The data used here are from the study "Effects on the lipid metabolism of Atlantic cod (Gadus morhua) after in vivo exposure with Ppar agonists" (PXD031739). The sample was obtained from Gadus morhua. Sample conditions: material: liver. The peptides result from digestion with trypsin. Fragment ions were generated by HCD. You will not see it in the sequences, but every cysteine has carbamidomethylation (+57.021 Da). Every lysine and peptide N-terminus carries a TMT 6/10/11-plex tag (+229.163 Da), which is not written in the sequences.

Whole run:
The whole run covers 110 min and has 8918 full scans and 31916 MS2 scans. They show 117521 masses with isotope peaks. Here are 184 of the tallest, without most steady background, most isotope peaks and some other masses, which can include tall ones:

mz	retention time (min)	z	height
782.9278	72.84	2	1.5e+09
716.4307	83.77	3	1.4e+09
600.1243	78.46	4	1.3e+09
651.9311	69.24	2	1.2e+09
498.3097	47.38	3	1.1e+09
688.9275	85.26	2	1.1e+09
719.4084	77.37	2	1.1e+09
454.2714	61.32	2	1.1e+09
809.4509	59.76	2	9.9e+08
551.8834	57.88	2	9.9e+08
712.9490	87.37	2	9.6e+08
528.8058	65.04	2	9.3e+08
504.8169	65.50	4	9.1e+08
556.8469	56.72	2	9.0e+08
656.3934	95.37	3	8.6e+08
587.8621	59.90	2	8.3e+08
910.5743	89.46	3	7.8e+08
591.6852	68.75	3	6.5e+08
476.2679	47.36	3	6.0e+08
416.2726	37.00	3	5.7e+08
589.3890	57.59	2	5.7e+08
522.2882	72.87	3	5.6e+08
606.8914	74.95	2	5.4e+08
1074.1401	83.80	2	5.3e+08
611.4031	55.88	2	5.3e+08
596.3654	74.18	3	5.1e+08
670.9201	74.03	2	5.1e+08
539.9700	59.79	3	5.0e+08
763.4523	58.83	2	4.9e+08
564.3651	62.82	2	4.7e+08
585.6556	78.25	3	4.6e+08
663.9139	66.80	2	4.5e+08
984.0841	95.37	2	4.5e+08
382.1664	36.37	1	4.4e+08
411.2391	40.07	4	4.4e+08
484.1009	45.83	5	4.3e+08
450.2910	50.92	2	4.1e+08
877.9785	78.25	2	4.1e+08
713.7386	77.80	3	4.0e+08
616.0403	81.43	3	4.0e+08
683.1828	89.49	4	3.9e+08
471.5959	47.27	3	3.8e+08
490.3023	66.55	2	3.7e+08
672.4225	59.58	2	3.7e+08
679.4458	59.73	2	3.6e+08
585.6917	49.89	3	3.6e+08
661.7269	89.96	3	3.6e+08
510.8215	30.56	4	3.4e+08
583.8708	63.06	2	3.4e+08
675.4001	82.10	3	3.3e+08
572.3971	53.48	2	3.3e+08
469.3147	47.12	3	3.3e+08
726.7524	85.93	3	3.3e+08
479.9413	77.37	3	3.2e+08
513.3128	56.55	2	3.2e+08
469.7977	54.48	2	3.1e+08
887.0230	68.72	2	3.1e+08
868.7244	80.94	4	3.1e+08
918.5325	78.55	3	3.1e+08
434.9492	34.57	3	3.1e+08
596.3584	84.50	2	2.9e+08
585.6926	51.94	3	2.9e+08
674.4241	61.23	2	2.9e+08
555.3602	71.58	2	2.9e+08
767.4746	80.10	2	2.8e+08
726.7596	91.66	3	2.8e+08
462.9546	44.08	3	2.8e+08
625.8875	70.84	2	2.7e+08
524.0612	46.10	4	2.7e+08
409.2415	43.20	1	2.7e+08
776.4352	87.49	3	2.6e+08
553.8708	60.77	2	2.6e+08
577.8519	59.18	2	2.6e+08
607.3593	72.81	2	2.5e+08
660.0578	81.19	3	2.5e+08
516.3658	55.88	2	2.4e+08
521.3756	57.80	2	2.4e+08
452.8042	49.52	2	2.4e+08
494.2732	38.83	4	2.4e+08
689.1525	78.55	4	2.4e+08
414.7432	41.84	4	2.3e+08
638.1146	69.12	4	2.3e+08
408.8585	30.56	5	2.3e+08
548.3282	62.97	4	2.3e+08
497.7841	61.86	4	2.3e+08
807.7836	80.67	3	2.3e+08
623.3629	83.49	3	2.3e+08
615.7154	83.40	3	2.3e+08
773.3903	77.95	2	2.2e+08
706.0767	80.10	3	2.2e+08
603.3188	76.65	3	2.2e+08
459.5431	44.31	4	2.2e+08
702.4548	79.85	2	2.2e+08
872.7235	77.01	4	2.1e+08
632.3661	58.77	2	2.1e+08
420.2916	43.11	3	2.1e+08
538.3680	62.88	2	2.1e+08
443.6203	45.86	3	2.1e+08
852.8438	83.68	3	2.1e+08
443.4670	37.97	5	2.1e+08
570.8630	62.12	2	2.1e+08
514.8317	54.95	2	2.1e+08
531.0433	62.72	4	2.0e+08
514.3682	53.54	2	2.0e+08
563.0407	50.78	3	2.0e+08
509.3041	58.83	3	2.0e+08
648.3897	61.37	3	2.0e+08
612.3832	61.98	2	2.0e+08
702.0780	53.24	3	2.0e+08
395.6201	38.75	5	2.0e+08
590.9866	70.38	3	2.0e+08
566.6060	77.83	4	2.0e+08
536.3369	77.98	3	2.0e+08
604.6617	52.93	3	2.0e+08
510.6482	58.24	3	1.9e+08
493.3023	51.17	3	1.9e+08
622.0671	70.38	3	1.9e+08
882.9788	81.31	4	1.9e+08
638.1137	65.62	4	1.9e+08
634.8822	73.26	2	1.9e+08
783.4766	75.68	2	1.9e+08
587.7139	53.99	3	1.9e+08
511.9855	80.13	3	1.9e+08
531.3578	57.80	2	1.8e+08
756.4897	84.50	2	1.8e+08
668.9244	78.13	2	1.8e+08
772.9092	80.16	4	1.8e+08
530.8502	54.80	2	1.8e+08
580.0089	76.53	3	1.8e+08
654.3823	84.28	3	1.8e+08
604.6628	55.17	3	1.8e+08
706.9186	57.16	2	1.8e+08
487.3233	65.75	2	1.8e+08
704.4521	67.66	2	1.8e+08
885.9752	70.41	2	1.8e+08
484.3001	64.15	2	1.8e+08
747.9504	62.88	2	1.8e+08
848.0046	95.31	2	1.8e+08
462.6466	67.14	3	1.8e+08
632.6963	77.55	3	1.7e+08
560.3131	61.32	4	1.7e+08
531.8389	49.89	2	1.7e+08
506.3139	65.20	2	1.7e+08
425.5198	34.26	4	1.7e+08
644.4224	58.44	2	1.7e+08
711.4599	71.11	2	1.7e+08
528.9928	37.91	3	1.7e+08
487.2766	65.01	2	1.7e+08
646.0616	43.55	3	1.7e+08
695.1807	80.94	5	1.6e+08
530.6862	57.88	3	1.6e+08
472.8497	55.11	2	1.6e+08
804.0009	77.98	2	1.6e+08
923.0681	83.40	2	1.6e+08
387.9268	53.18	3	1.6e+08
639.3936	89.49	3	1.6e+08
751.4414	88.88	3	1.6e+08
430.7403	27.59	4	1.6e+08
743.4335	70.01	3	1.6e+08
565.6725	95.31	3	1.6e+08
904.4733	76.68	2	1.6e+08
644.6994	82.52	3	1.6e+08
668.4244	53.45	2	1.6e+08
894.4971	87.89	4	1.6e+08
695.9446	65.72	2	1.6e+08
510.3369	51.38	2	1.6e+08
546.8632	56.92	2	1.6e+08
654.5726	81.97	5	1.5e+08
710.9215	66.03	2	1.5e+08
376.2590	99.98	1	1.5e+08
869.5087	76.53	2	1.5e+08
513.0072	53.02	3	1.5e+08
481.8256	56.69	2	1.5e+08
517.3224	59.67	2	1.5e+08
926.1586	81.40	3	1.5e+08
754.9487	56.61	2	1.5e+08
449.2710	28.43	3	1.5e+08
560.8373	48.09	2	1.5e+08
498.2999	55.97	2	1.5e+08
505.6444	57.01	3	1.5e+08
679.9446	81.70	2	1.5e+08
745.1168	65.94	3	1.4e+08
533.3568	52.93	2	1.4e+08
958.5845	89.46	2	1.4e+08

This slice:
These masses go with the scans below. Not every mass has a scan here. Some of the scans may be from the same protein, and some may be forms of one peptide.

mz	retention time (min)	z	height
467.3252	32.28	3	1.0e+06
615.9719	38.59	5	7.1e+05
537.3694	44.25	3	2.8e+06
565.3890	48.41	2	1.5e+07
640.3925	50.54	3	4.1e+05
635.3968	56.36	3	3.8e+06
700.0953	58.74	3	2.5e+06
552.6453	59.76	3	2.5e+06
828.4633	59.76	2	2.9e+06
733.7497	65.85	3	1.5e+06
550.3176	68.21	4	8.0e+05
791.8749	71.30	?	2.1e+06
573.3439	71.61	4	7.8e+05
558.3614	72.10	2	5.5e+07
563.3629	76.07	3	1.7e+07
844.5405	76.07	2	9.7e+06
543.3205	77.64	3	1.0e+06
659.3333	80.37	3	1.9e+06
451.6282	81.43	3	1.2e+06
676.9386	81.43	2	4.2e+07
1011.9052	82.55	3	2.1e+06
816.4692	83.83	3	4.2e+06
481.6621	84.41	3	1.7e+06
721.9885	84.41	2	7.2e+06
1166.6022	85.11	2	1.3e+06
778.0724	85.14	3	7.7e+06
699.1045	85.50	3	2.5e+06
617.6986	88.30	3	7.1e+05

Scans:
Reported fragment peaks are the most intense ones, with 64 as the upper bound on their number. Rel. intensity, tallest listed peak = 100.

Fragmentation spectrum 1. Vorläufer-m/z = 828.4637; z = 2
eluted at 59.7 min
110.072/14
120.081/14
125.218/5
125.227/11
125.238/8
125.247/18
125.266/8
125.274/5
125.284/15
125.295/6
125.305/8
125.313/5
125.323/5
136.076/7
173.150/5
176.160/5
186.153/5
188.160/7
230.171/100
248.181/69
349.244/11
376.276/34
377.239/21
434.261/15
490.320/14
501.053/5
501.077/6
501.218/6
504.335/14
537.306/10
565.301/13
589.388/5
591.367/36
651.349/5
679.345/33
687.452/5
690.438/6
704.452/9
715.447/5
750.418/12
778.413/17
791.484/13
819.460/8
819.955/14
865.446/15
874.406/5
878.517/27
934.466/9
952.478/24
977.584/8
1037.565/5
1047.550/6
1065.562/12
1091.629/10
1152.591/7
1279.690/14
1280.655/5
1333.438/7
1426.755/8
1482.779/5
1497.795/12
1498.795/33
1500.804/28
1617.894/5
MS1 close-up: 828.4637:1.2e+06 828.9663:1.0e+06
Assigned peaks: {"376.28": "y1", "504.34": "y2", "591.37": "y3", "704.45": "y4", "791.48": "y5", "878.52": "y6", "977.58": "y7", "1091.63": "y8", "1279.69": "y10", "377.24": "b1", "434.26": "b2", "565.30": "b3", "679.35": "b4", "778.41": "b5", "865.45": "b6", "952.48": "b7", "1065.56": "b8", "1152.59": "b9", "1280.66": "b10", "934.47": "b7-H2O", "1047.55": "b8-H2O", "349.24": "a1", "537.31": "a3", "651.35": "a4", "750.42": "a5", "1037.57": "a8", "819.46": "precursor-H2O^2", "819.96": "precursor-NH3^2", "120.08": "immonium F", "230.17": "whole tag"}
Candidate peptides:
- FGMNVSSISQK - almost certain, 99%

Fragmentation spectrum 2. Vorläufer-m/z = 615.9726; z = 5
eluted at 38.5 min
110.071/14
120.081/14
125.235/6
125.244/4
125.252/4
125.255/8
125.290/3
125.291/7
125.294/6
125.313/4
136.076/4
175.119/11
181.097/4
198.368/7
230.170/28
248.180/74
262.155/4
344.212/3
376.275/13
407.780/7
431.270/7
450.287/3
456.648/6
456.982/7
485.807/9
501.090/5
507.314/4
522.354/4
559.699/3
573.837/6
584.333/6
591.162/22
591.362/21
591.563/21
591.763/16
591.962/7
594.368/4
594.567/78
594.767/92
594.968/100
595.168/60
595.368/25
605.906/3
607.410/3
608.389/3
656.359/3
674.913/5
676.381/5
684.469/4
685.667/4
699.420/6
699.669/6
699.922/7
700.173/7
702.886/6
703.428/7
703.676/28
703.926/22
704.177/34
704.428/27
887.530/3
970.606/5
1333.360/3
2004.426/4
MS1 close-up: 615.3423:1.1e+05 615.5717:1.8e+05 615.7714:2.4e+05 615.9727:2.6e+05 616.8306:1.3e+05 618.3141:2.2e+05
Assigned peaks: none made
Candidate peptides: not identified

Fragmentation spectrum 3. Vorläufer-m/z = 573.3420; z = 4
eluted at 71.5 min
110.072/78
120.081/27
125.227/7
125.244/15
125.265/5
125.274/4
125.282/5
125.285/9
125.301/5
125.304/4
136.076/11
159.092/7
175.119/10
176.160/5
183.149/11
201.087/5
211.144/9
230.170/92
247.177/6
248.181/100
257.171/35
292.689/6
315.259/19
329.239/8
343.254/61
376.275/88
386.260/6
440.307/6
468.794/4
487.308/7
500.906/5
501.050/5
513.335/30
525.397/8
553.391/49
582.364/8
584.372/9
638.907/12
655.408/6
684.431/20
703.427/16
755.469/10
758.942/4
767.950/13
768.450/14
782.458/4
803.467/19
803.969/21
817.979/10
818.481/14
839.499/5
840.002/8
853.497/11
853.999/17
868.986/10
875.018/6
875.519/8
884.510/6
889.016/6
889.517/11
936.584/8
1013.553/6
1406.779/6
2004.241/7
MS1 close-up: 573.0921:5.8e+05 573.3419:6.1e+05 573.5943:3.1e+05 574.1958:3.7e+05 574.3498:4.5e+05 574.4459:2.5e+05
Assigned peaks: {"376.28": "y1", "513.34": "y2", "257.17": "y2^2", "584.37": "y3", "292.69": "y3^2", "655.41": "y4", "936.58": "y7", "468.79": "y7^2", "582.36": "y9^2", "638.91": "y10^2", "703.43": "y11^2", "767.95": "y12^2", "803.47": "y13^2", "868.99": "y14^2", "343.25": "b1", "440.31": "b2", "553.39": "b3", "684.43": "b4", "755.47": "b5", "884.51": "b6", "1013.55": "b7", "782.46": "b12^2", "817.98": "b13^2", "853.50": "b14^2", "889.02": "b15^2", "758.94": "y12-H2O^2", "315.26": "a1", "525.40": "a3", "183.15": "int PL-CO", "201.09": "int AE", "211.14": "int PL", "110.07": "immonium H", "230.17": "whole tag", "768.45": "y12^2 isotope", "803.97": "y13^2 isotope", "818.48": "b13^2 isotope", "854.00": "b14^2 isotope", "889.52": "b15^2 isotope"}
Candidate peptides:
- LPLMAEEIARPLAAAHK with an M+1 precursor - almost certain, 99%

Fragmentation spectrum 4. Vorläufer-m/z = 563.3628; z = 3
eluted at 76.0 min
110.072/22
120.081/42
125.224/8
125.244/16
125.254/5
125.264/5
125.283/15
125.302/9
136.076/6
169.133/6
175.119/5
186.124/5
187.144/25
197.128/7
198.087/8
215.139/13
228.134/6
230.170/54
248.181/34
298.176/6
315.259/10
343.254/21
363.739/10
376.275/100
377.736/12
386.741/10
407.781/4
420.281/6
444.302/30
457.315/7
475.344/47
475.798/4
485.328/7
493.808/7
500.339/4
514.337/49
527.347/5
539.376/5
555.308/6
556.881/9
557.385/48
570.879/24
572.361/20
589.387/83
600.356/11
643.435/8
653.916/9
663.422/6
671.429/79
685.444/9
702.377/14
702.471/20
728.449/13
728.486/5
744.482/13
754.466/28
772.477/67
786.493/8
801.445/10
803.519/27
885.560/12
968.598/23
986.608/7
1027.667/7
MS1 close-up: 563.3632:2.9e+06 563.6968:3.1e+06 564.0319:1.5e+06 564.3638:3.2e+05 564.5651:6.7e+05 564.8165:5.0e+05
Assigned peaks: {"376.28": "y1", "475.34": "y2", "589.39": "y3", "702.47": "y4", "803.52": "y5", "343.25": "b1", "444.30": "b2", "557.39": "b3", "671.43": "b4", "772.48": "b5", "885.56": "b6", "986.61": "b7", "572.36": "y3-NH3", "685.44": "y4-NH3", "786.49": "y5-NH3", "539.38": "b3-H2O", "754.47": "b5-H2O", "968.60": "b7-H2O", "315.26": "a1", "643.44": "a4", "744.48": "a5", "187.14": "int TL-CO", "197.13": "int TL-H2O", "215.14": "int TL", "228.13": "int LN", "230.17": "whole tag"}
Candidate peptides:
- ITLNTLTLNVK - almost certain, 99%

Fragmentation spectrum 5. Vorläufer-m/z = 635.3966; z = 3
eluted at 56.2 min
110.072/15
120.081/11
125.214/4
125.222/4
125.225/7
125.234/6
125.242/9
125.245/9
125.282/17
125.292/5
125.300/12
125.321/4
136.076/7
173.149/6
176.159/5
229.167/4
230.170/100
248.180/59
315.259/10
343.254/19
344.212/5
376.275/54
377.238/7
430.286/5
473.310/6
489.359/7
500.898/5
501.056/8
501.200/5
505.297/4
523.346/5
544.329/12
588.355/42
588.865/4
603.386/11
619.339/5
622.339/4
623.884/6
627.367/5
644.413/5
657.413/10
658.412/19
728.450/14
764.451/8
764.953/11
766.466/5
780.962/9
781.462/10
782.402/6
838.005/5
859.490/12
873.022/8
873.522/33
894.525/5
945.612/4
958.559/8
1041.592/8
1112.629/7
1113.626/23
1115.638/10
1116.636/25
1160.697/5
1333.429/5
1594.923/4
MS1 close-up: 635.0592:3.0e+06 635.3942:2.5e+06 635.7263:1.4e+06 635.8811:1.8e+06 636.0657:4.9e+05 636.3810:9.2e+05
Assigned peaks: {"376.28": "y1", "588.36": "y3", "945.61": "y4", "473.31": "y4^2", "623.88": "y7^2", "780.96": "y10^2", "343.25": "b1", "430.29": "b2", "544.33": "b3", "657.41": "b4", "728.45": "b5", "859.49": "b6", "958.56": "b7", "658.41": "b8^2", "764.45": "b10^2", "315.26": "a1", "230.17": "whole tag", "764.95": "b10^2 isotope", "781.46": "y10^2 isotope"}
Candidate peptides:
- LSNLAMVKPDK with an M+1 precursor - almost certain, 99%

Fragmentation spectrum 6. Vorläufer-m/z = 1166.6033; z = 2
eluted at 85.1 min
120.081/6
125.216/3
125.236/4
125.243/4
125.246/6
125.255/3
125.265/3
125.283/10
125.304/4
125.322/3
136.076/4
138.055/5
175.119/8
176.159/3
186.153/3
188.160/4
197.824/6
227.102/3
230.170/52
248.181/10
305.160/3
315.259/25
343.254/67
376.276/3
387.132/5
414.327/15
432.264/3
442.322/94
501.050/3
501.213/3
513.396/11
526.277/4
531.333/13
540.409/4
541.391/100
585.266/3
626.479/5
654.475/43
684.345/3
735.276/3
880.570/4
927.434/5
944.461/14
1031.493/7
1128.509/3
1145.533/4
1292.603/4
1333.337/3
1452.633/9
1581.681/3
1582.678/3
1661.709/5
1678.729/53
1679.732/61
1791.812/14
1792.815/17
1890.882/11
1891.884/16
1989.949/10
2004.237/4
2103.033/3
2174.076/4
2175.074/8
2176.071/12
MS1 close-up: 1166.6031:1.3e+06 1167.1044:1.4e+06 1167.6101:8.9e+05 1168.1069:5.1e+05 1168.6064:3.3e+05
Assigned peaks: {"175.12": "y1", "526.28": "y4", "684.35": "y6", "944.46": "y8", "1031.49": "y9", "1145.53": "y10", "1292.60": "y11", "1452.63": "y12", "1581.68": "y13", "1678.73": "y14", "1791.81": "y15", "1890.88": "y16", "1989.95": "y17", "343.25": "b1", "442.32": "b2", "541.39": "b3", "654.48": "b4", "880.57": "b6", "305.16": "y2-NH3", "927.43": "y8-NH3", "1128.51": "y10-NH3", "1661.71": "y14-NH3", "315.26": "a1", "414.33": "a2", "513.40": "a3", "626.48": "a4", "227.10": "int PE", "387.13": "int PEC", "735.28": "int PECFNS", "120.08": "immonium F", "136.08": "immonium Y", "230.17": "whole tag", "1582.68": "y13 isotope", "1679.73": "y14 isotope", "1792.82": "y15 isotope", "1891.88": "y16 isotope"}
Candidate peptides:
- LVVLPECFNSPYGTGFFR - almost certain, 99%

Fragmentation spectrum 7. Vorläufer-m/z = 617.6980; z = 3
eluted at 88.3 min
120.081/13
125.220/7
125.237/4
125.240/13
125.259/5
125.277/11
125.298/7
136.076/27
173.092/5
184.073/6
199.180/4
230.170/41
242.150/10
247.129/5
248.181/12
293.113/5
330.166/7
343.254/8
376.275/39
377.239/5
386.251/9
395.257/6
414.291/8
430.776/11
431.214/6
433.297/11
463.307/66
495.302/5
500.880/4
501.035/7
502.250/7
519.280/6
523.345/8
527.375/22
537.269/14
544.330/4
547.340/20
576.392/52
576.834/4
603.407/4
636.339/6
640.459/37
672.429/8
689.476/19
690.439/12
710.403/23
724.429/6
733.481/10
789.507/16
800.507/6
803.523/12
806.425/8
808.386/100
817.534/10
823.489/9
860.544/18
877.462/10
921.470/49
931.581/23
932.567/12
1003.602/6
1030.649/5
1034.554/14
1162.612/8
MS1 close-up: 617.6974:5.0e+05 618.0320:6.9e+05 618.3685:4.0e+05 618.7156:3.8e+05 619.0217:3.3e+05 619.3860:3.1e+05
Assigned peaks: {"376.28": "y1", "463.31": "y2", "576.39": "y3", "689.48": "y4", "817.53": "y5", "377.24": "b1", "537.27": "b2", "636.34": "b3", "808.39": "b5", "921.47": "b6", "1034.55": "b7", "1162.61": "b8", "800.51": "y5-NH3", "242.15": "int IQ", "120.08": "immonium F", "230.17": "whole tag"}
Candidate peptides:
- FCVGDIIQIISK - almost certain, 99%

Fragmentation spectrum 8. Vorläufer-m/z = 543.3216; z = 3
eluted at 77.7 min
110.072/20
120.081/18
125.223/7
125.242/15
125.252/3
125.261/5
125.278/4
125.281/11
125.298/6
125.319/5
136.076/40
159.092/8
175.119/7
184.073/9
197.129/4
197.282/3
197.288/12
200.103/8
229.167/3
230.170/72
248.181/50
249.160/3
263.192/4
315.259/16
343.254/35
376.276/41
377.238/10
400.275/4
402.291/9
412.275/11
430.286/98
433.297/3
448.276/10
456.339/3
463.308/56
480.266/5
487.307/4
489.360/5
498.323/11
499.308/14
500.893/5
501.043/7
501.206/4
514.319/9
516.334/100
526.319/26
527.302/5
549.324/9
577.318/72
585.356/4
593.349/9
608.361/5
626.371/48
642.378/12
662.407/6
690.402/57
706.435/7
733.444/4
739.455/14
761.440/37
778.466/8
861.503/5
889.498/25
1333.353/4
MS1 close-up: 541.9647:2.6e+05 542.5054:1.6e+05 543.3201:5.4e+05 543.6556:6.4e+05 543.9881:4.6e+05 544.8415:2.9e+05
Assigned peaks: {"376.28": "y1", "463.31": "y2", "626.37": "y3", "739.46": "y4", "526.32": "y7^2", "377.24": "b1", "448.28": "b2", "577.32": "b3", "690.40": "b4", "761.44": "b5", "889.50": "b6", "608.36": "y3-H2O", "549.32": "a3", "662.41": "a4", "733.44": "a5", "861.50": "a6", "200.10": "int AQ", "120.08": "immonium F", "136.08": "immonium Y", "230.17": "whole tag"}
Candidate peptides:
- FAELAQLYSK - almost certain, 99%

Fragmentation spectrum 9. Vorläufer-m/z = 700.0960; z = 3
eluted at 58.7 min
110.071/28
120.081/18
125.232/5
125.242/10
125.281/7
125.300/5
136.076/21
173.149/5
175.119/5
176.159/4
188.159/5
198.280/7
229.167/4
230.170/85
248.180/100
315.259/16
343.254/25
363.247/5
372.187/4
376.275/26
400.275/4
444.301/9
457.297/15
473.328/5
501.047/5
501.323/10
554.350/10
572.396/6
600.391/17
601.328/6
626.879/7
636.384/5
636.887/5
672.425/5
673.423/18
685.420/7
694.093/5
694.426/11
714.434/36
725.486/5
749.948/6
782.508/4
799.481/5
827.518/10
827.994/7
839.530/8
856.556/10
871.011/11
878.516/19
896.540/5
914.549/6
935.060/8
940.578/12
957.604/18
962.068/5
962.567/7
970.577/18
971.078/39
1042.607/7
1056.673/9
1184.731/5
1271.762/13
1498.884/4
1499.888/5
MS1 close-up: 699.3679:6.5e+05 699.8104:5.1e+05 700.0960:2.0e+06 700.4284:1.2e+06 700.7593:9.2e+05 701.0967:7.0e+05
Assigned peaks: {"376.28": "y1", "400.28": "y5^2", "856.56": "y6", "957.60": "y7", "1056.67": "y8", "1184.73": "y9", "1271.76": "y10", "636.38": "y10^2", "1498.88": "y12", "749.95": "y12^2", "799.48": "y13^2", "827.99": "y14^2", "878.52": "y15^2", "343.25": "b1", "444.30": "b2", "501.32": "b3", "600.39": "b4", "714.43": "b5", "827.52": "b6", "914.55": "b7", "1042.61": "b8", "725.49": "y4-NH3", "363.25": "y4-NH3^2", "782.51": "y5-NH3", "839.53": "y6-NH3", "940.58": "y7-NH3", "896.54": "b7-H2O", "315.26": "a1", "473.33": "a3", "572.40": "a4", "694.09": "precursor-H2O^3", "694.43": "precursor-NH3^3", "372.19": "int TGVN", "230.17": "whole tag", "636.89": "y10^2 isotope", "1499.89": "y12 isotope"}
Candidate peptides:
- LTGVNISQVTGGPIRK - almost certain, 99%

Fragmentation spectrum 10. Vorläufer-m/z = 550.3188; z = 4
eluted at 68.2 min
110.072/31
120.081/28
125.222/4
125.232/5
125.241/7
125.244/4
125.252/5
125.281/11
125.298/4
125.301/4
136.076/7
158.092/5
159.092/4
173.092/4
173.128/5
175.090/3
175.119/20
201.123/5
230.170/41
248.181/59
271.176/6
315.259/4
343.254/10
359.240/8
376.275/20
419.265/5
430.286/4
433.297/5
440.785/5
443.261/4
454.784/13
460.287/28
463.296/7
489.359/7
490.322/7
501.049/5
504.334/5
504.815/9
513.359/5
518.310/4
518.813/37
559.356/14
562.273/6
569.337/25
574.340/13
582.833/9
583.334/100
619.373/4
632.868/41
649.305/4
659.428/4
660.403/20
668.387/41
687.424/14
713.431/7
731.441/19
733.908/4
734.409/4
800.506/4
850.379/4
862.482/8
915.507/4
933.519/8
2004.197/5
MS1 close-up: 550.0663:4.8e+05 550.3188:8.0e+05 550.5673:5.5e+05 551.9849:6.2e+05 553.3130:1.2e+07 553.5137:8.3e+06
Assigned peaks: {"175.12": "y1", "359.24": "y3", "460.29": "y4", "559.36": "y5", "660.40": "y6", "731.44": "y7", "862.48": "y8", "933.52": "y9", "419.27": "b3^2", "454.78": "b4^2", "518.81": "b5^2", "583.33": "b6^2", "632.87": "b7^2", "668.39": "b8^2", "733.91": "b9^2", "158.09": "y1-NH3", "271.18": "y2-NH3", "443.26": "y4-NH3", "713.43": "y7-H2O", "915.51": "y9-H2O", "173.09": "int AT", "173.13": "int TV-CO", "201.12": "int TV", "136.08": "immonium Y", "230.17": "whole tag", "734.41": "b9^2 isotope"}
Candidate peptides:
- KYSAQEVAMATVTALR with an M+1 precursor - almost certain, 99%

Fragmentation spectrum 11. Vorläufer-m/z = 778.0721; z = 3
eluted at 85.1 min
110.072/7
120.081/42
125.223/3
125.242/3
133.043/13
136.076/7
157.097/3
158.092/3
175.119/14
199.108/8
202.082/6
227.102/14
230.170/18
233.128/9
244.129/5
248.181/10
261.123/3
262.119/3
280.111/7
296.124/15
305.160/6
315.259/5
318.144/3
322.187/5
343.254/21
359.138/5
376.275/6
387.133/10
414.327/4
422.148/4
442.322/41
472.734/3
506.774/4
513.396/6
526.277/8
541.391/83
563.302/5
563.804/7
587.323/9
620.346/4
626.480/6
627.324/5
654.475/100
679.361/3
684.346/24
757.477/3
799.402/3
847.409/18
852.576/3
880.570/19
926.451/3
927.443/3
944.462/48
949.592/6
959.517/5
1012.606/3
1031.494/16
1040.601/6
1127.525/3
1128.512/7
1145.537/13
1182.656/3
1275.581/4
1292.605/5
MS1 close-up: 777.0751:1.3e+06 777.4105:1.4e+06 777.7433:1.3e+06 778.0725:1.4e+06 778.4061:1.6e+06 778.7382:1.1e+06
Same neutral mass as scan 6, at another charge and at about the same time. Recurring here: that scan's b6, y1, y4, y6, y8, y9, y10 and y11.
Assigned peaks: {"175.12": "y1", "322.19": "y2", "526.28": "y4", "627.32": "y5", "684.35": "y6", "847.41": "y7", "944.46": "y8", "472.73": "y8^2", "1031.49": "y9", "1145.54": "y10", "1292.61": "y11", "343.25": "b1", "442.32": "b2", "541.39": "b3", "654.48": "b4", "880.57": "b6", "1040.60": "b7", "158.09": "y1-NH3", "305.16": "y2-NH3", "926.45": "y8-H2O", "927.44": "y8-NH3", "1127.53": "y10-H2O", "1128.51": "y10-NH3", "1275.58": "y11-NH3", "315.26": "a1", "414.33": "a2", "513.40": "a3", "626.48": "a4", "852.58": "a6", "1012.61": "a7", "199.11": "int PE-CO", "202.08": "int NS", "227.10": "int PE", "233.13": "int PY-CO", "261.12": "int PY", "262.12": "int FN", "318.14": "int PYG", "387.13": "int PEC", "422.15": "int CFN", "120.08": "immonium F", "133.04": "immonium C(cam)", "136.08": "immonium Y", "230.17": "whole tag"}
Candidate peptides:
- LVVLPECFNSPYGTGFFR - almost certain, 99%

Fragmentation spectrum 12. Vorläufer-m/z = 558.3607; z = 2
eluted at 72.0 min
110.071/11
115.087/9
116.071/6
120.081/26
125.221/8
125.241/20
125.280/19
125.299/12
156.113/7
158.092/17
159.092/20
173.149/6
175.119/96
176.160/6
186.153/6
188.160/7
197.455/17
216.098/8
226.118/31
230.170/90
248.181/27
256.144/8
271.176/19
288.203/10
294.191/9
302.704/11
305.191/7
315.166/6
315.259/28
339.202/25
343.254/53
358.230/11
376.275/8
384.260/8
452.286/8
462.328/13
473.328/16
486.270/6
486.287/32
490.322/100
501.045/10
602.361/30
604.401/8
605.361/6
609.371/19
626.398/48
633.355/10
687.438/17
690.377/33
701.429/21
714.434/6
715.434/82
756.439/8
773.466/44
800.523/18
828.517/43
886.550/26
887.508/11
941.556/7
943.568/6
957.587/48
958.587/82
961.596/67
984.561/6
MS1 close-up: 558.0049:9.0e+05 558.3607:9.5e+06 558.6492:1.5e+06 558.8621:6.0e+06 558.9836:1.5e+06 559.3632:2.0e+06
Assigned peaks: {"175.12": "y1", "288.20": "y2", "626.40": "y5", "773.47": "y6", "343.25": "b1", "490.32": "b2", "715.43": "b4", "828.52": "b5", "158.09": "y1-NH3", "271.18": "y2-NH3", "384.26": "y3-NH3", "609.37": "y5-NH3", "305.19": "y5-NH3^2", "756.44": "y6-NH3", "315.26": "a1", "462.33": "a2", "687.44": "a4", "800.52": "a5", "226.12": "int PQ", "339.20": "int PQL", "452.29": "int PQLI", "486.27": "int FPQL", "120.08": "immonium F", "230.17": "whole tag"}
Candidate peptides:
- LFPQLIR - highly likely, 95%

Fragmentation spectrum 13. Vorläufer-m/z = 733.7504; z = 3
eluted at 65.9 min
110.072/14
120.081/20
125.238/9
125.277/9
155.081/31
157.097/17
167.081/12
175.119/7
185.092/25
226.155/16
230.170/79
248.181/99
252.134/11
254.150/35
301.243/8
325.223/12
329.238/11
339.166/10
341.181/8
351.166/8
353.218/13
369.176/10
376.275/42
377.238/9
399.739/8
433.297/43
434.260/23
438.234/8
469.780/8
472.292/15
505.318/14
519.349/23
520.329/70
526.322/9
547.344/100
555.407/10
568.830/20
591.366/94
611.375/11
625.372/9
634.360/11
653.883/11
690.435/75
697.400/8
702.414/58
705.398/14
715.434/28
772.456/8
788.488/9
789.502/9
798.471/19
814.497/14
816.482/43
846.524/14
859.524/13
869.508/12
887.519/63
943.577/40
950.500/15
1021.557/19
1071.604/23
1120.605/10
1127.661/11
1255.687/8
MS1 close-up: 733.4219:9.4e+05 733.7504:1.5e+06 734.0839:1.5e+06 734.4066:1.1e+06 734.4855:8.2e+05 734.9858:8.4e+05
Assigned peaks: {"376.28": "y1", "433.30": "y2", "520.33": "y3", "591.37": "y4", "690.44": "y5", "789.50": "y6", "846.52": "y7", "943.58": "y8", "472.29": "y8^2", "1127.66": "y10", "377.24": "b1", "434.26": "b2", "547.34": "b3", "715.43": "b5", "816.48": "b6", "887.52": "b7", "1071.60": "b9", "1255.69": "b11", "798.47": "b6-H2O", "869.51": "b7-H2O", "519.35": "a3", "788.49": "a6", "859.52": "a7", "155.08": "int PG", "157.10": "int GV", "167.08": "int PS-H2O", "185.09": "int PS", "254.15": "int PGV", "339.17": "int PSPG", "341.18": "int PATA", "353.22": "int PGVV", "369.18": "int PSPS", "438.23": "int PATAP", "120.08": "immonium F", "230.17": "whole tag"}
Candidate peptides:
- FGLPATAPSPSPGVVASGK with an M+1 precursor - highly likely, 90%

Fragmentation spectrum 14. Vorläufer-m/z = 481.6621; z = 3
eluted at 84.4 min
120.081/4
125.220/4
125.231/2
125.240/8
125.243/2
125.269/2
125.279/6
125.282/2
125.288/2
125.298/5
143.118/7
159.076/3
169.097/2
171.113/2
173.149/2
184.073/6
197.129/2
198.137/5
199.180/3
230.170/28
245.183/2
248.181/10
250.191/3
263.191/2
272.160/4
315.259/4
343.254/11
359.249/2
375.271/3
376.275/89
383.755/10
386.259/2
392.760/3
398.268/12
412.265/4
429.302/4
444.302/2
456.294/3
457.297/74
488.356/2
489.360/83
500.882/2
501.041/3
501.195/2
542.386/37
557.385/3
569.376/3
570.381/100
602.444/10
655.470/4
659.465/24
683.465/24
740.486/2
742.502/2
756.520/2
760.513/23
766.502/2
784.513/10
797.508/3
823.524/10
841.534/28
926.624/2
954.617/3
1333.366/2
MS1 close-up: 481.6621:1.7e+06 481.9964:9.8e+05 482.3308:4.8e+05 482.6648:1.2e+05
Assigned peaks: {"376.28": "y1", "489.36": "y2", "245.18": "y2^2", "602.44": "y3", "659.47": "y4", "760.51": "y5", "343.25": "b1", "457.30": "b2", "570.38": "b3", "683.47": "b4", "784.51": "b5", "841.53": "b6", "954.62": "b7", "359.25": "y1-NH3", "742.50": "y5-H2O", "766.50": "b5-H2O", "823.52": "b6-H2O", "315.26": "a1", "429.30": "a2", "542.39": "a3", "655.47": "a4", "756.52": "a5", "926.62": "a7", "143.12": "int GL-CO", "159.08": "int TG", "171.11": "int GL", "272.16": "int LTG", "230.17": "whole tag"}
Candidate peptides:
- LNLLTGLLK - almost certain, 99%

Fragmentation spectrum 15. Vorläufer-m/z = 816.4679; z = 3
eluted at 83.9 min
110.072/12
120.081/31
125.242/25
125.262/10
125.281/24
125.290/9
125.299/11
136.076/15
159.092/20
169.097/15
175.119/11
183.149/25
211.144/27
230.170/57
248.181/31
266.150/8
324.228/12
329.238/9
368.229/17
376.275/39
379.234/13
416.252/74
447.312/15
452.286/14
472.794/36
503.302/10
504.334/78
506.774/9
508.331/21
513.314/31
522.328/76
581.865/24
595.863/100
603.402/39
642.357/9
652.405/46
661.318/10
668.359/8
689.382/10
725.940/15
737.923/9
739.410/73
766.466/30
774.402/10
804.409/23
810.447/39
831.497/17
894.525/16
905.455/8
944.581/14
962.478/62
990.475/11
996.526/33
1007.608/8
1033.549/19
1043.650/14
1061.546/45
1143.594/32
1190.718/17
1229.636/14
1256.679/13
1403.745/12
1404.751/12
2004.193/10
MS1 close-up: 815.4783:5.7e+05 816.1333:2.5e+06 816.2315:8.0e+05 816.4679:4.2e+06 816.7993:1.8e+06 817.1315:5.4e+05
Assigned peaks: {"376.28": "y1", "447.31": "y2", "504.33": "y3", "603.40": "y4", "766.47": "y5", "894.53": "y6", "1007.61": "y7", "329.24": "b1", "503.30": "b3", "689.38": "b4", "804.41": "b5", "905.46": "b6", "962.48": "b7", "1061.55": "b8", "1229.64": "b10", "1033.55": "a8", "810.45": "precursor-NH3^3", "266.15": "int PAP", "324.23": "int PLL", "379.23": "int PAPL", "452.29": "int PLLQ", "136.08": "immonium Y", "159.09": "immonium W", "230.17": "whole tag"}
Candidate peptides:
- VSSWDTGVPAPLLQYVGAK with an M+1 precursor - almost certain, 99%
Likely also present: KEDLVFIFWAPEGAPLR [z=3] - y1 175.12, y5 513.31, y6 642.36, y7 739.41, b3 831.50, b4 944.58, y9 996.53, b5 1043.65, y10 1143.59, b6 1190.72, y11 1256.68, y12 1403.75

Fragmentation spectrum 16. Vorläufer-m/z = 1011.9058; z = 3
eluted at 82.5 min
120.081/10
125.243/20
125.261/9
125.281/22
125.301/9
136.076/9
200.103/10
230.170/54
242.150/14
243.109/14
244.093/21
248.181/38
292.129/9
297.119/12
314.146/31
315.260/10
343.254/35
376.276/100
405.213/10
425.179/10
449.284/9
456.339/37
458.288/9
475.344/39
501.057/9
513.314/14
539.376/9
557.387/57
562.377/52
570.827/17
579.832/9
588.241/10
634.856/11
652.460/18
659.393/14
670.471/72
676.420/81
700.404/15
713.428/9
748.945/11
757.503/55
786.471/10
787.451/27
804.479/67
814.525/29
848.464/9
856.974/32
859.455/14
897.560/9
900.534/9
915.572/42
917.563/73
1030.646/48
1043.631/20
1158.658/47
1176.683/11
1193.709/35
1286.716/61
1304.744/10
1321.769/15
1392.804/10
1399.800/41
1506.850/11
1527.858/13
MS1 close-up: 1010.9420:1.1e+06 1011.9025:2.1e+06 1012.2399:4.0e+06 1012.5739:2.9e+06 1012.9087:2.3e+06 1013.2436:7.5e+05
Assigned peaks: {"376.28": "y1", "475.34": "y2", "562.38": "y3", "676.42": "y4", "804.48": "y5", "917.56": "y6", "1030.65": "y7", "1193.71": "y8", "1321.77": "y9", "1392.80": "y10", "1506.85": "y11", "343.25": "b1", "456.34": "b2", "557.39": "b3", "670.47": "b4", "757.50": "b5", "814.53": "b6", "915.57": "b7", "1043.63": "b8", "1158.66": "b9", "1286.72": "b10", "1399.80": "b11", "1527.86": "b12", "659.39": "y4-NH3", "786.47": "y5-H2O", "787.45": "y5-NH3", "900.53": "y6-NH3", "1176.68": "y8-NH3", "1304.74": "y9-NH3", "539.38": "b3-H2O", "652.46": "b4-H2O", "897.56": "b7-H2O", "315.26": "a1", "200.10": "int AQ", "242.15": "int QI", "243.11": "int QN", "244.09": "int QD", "292.13": "int QY", "314.15": "int QNA", "405.21": "int QYL", "136.08": "immonium Y", "230.17": "whole tag"}
Candidate peptides:
- IITISGTQDQIQNAQYLLQNSVK - almost certain, 99%

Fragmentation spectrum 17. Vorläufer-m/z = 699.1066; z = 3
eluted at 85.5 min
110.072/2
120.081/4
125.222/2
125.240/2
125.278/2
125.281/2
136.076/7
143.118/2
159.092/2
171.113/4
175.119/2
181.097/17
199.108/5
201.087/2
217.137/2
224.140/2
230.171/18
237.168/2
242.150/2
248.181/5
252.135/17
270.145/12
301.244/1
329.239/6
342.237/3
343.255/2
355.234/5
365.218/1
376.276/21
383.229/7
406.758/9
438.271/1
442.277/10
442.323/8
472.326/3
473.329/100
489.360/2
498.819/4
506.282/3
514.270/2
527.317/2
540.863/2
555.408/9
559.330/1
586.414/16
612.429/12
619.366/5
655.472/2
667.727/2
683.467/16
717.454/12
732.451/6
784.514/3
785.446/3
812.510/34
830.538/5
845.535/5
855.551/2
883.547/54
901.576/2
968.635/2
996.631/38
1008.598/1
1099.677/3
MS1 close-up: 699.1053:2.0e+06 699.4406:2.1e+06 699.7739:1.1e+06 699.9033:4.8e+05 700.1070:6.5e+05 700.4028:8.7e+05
Assigned peaks: {"376.28": "y1", "473.33": "y2", "237.17": "y2^2", "586.41": "y3", "717.45": "y4", "830.54": "y5", "901.58": "y6", "1099.68": "y8", "329.24": "b1", "442.32": "b2", "555.41": "b3", "612.43": "b4", "683.47": "b5", "812.51": "b6", "883.55": "b7", "996.63": "b8", "301.24": "a1", "655.47": "a5", "784.51": "a6", "855.55": "a7", "968.64": "a8", "143.12": "int LG-CO", "171.11": "int LG", "181.10": "int PT-H2O", "199.11": "int PT", "201.09": "int AE", "242.15": "int LGA", "252.14": "int PTA-H2O", "270.15": "int PTA", "355.23": "int ILGA", "383.23": "int ALPT", "514.27": "int PTALM", "230.17": "whole tag"}
Candidate peptides:
- VILGAEALPTALMLPK - almost certain, 99%

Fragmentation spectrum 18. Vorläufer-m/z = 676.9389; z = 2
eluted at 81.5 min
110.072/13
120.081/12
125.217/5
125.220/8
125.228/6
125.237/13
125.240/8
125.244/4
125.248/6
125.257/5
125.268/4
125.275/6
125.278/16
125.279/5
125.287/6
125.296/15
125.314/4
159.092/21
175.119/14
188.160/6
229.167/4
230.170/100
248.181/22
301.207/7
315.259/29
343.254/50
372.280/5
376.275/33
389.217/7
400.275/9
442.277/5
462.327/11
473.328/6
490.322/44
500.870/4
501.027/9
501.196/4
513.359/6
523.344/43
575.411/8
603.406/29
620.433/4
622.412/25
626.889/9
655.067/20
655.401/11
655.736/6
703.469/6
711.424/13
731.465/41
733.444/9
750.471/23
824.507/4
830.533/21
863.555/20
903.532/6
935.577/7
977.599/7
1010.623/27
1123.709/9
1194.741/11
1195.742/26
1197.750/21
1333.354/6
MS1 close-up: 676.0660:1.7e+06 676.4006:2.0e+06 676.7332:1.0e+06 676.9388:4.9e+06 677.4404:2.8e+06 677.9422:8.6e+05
Assigned peaks: {"376.28": "y1", "523.34": "y2", "622.41": "y3", "750.47": "y4", "863.56": "y5", "1010.62": "y6", "343.25": "b1", "490.32": "b2", "603.41": "b3", "731.47": "b4", "830.53": "b5", "977.60": "b6", "733.44": "y4-NH3", "315.26": "a1", "462.33": "a2", "575.41": "a3", "703.47": "a4", "389.22": "int FLQ", "120.08": "immonium F", "230.17": "whole tag"}
Candidate peptides:
- LFLQVFK - almost certain, 99%

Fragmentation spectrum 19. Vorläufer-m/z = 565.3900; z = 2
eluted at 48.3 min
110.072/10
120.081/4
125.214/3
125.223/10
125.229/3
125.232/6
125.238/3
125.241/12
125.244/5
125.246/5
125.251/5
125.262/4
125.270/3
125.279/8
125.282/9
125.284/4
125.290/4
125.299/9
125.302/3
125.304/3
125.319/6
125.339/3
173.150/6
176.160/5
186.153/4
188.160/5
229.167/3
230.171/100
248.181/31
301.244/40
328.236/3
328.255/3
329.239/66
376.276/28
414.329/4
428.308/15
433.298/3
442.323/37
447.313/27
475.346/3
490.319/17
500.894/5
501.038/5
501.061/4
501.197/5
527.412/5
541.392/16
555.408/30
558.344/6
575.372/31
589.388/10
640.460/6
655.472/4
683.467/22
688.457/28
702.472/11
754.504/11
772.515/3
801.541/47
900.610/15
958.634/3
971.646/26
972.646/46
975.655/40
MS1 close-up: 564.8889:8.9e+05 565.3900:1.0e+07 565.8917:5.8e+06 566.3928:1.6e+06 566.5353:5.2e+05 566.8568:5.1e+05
Assigned peaks: {"376.28": "y1", "433.30": "y2", "490.32": "y3", "589.39": "y4", "702.47": "y5", "801.54": "y6", "329.24": "b1", "428.31": "b2", "541.39": "b3", "640.46": "b4", "754.50": "b6", "301.24": "a1", "230.17": "whole tag"}
Candidate peptides:
- VVLVGGK - almost certain, 99%

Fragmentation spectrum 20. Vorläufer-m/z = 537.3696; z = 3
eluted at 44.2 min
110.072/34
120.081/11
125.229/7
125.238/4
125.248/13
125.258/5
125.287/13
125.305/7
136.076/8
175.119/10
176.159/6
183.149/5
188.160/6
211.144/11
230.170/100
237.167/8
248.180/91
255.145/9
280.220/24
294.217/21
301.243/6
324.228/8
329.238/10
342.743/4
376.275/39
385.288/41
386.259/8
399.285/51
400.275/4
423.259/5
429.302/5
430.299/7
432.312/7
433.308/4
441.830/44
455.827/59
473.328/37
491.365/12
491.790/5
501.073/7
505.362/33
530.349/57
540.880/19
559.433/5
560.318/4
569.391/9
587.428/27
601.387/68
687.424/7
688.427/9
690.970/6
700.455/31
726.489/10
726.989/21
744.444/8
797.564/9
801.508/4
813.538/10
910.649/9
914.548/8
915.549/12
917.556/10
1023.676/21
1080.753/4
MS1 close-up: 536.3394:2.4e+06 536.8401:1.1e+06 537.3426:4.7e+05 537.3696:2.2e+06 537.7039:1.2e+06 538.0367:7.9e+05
Assigned peaks: {"376.28": "y1", "473.33": "y2", "237.17": "y2^2", "530.35": "y3", "601.39": "y4", "700.46": "y5", "813.54": "y6", "1023.68": "y8", "587.43": "b1", "294.22": "b1^2", "342.74": "b2^2", "797.56": "b3", "399.29": "b3^2", "910.65": "b4", "455.83": "b4^2", "505.36": "b5^2", "1080.75": "b6", "540.88": "b6^2", "569.39": "b7^2", "559.43": "a1", "183.15": "int PL-CO", "211.14": "int PL", "324.23": "int PLI", "230.17": "whole tag"}
Candidate peptides:
- KPLIVAGPK - almost certain, 99%

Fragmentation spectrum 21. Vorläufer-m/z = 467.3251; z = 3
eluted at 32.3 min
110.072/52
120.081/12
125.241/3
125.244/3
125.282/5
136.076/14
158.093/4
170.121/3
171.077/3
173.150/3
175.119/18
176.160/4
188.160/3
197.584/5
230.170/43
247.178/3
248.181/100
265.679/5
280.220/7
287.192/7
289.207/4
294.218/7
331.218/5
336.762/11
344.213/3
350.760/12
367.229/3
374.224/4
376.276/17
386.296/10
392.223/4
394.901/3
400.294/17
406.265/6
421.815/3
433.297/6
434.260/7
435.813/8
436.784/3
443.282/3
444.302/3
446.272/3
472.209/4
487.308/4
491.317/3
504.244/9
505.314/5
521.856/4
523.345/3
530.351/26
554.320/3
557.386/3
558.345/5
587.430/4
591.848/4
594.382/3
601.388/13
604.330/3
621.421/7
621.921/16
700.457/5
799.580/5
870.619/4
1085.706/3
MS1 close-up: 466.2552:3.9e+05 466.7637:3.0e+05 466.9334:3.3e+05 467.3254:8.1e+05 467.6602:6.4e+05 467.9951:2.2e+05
Assigned peaks: {"376.28": "y1", "433.30": "y2", "530.35": "y3", "265.68": "y3^2", "601.39": "y4", "700.46": "y5", "587.43": "b1", "294.22": "b1^2", "350.76": "b2^2", "799.58": "b3", "400.29": "b3^2", "870.62": "b4", "435.81": "b4^2", "230.17": "whole tag"}
Candidate peptides:
- KIVAPGK - almost certain, 99%

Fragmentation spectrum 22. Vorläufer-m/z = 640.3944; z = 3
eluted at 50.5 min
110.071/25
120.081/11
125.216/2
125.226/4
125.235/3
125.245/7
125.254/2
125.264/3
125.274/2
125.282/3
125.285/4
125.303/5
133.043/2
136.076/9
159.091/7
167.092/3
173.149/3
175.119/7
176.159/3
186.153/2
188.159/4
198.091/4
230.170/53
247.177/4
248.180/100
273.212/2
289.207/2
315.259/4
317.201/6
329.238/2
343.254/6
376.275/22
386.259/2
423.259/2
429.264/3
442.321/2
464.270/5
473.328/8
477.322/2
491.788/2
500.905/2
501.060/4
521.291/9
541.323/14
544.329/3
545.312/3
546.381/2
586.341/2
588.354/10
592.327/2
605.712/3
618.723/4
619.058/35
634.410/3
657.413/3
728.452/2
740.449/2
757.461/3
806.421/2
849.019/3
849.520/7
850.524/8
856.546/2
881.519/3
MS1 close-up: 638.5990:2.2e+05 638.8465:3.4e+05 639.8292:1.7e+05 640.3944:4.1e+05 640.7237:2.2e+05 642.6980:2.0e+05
Assigned peaks: {"376.28": "y1", "588.35": "y3", "343.25": "b1", "544.33": "b3", "657.41": "b4", "728.45": "b5", "315.26": "a1", "619.06": "precursor-CH4SO^3", "230.17": "whole tag"}
Candidate peptides:
- LSNLAM(ox)VKPDK - about even, 50%
- anything else - about even, 50%

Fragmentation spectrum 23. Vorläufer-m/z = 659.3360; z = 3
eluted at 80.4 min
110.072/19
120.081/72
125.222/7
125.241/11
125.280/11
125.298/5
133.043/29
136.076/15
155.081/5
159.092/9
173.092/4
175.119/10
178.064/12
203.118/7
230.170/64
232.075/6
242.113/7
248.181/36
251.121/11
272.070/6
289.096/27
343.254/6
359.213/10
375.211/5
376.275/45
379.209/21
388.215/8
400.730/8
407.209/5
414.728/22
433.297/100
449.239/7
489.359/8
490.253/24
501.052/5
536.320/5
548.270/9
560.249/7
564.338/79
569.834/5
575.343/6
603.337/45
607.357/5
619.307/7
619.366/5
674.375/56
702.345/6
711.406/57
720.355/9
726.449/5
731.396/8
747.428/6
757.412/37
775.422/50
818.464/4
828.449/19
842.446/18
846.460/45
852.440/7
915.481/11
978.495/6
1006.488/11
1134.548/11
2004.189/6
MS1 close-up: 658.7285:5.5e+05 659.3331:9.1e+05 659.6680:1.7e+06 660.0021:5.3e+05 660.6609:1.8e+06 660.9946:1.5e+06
Assigned peaks: {"376.28": "y1", "433.30": "y2", "564.34": "y3", "711.41": "y4", "842.45": "y5", "359.21": "b1", "490.25": "b2", "603.34": "b3", "674.38": "b4", "775.42": "b5", "846.46": "b6", "1006.49": "b7", "1134.55": "b8", "757.41": "b5-H2O", "828.45": "b6-H2O", "575.34": "a3", "747.43": "a5", "818.46": "a6", "978.50": "a7", "155.08": "int AT-H2O", "173.09": "int AT", "232.08": "int AC", "289.10": "int CQ", "120.08": "immonium F", "133.04": "immonium C(cam)", "230.17": "whole tag"}
Candidate peptides:
- EMLATACQMFMGK - almost certain, 99%

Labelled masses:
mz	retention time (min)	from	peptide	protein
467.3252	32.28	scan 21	KIVAPGK	Fructose-bisphosphate aldolase (A0A8C5F6L1)
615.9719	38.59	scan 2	unknown	-
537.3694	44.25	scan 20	KPLIVAGPK	dhtkd1
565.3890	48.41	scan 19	VVLVGGK	HNRNPK
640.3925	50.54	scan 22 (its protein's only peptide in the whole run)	LSNLAM(ox)VKPDK (only a guess)	pdcd5, if the peptide is right (rests on one peptide)
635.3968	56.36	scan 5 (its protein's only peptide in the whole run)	LSNLAMVKPDK with an M+1 precursor	pdcd5 (rests on one peptide)
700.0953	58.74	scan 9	LTGVNISQVTGGPIRK	flot1b
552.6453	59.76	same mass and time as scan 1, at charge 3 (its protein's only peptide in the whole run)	FGMNVSSISQK	sarnp (rests on one peptide)
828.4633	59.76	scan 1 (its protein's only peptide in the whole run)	FGMNVSSISQK	sarnp (rests on one peptide)
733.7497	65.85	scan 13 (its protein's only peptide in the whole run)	FGLPATAPSPSPGVVASGK with an M+1 precursor	sarnp (rests on one peptide)
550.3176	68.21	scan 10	KYSAQEVAMATVTALR with an M+1 precursor	Fructose-bisphosphate aldolase (A0A8C5F6L1)
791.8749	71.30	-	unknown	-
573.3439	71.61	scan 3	LPLMAEEIARPLAAAHK with an M+1 precursor	flot1b
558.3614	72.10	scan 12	LFPQLIR	Fructose-bisphosphate aldolase (A0A8C5F6L1)
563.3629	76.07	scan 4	ITLNTLTLNVK	flot1b
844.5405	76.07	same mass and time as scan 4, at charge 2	ITLNTLTLNVK	flot1b
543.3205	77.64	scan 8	FAELAQLYSK	NIT2
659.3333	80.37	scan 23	EMLATACQMFMGK	flot1b
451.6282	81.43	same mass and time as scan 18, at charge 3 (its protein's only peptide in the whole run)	LFLQVFK	Parvalbumin (A0A8C4Z087) (rests on one peptide)
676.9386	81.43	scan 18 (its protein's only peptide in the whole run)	LFLQVFK	Parvalbumin (A0A8C4Z087) (rests on one peptide)
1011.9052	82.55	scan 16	IITISGTQDQIQNAQYLLQNSVK	HNRNPK
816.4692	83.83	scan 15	VSSWDTGVPAPLLQYVGAK with an M+1 precursor	dhtkd1
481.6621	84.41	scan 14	LNLLTGLLK	dhtkd1
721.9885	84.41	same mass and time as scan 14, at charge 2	LNLLTGLLK	dhtkd1
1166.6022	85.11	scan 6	LVVLPECFNSPYGTGFFR	NIT2
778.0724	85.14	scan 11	LVVLPECFNSPYGTGFFR	NIT2
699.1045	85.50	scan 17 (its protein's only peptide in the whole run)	VILGAEALPTALMLPK	CLYBL (rests on one peptide)
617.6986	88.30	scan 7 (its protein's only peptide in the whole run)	FCVGDIIQIISK	CASK (rests on one peptide)

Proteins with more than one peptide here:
- Scans 1 and 13: 2 peptides of SAP domain-containing protein (sarnp, A0A8C5C7J8). These scans cover residues 128-146 and 161-171 of its 230 residues.
- Scans 3, 4, 9 and 23: 4 peptides of Flotillin (flot1b, A0A8C4ZXN2). These scans cover residues 41-51, 79-91, 361-377 and 411-426 of its 427 residues.
- Scans 6, 8 and 11: 2 peptides of omega-amidase (NIT2, A0A8C4Z295). These scans cover residues 45-62 and 165-174 of its 284 residues.
- Scans 10, 12 and 21: 3 peptides of Fructose-bisphosphate aldolase (A0A8C5F6L1). These scans cover residues 22-28, 93-99 and 246-261 of its 367 residues.
- Scans 14, 15 and 20: 3 peptides of 2-oxoadipate dehydrogenase complex component E1 (dhtkd1, A0A8C4ZBZ5). These scans cover residues 234-242, 526-544 and 766-774 of its 925 residues.
- Scans 16 and 19: 2 peptides of Heterogeneous nuclear ribonucleoprotein K (HNRNPK, A0A8C4ZC99). These scans cover residues 168-174 and 417-439 of its 446 residues.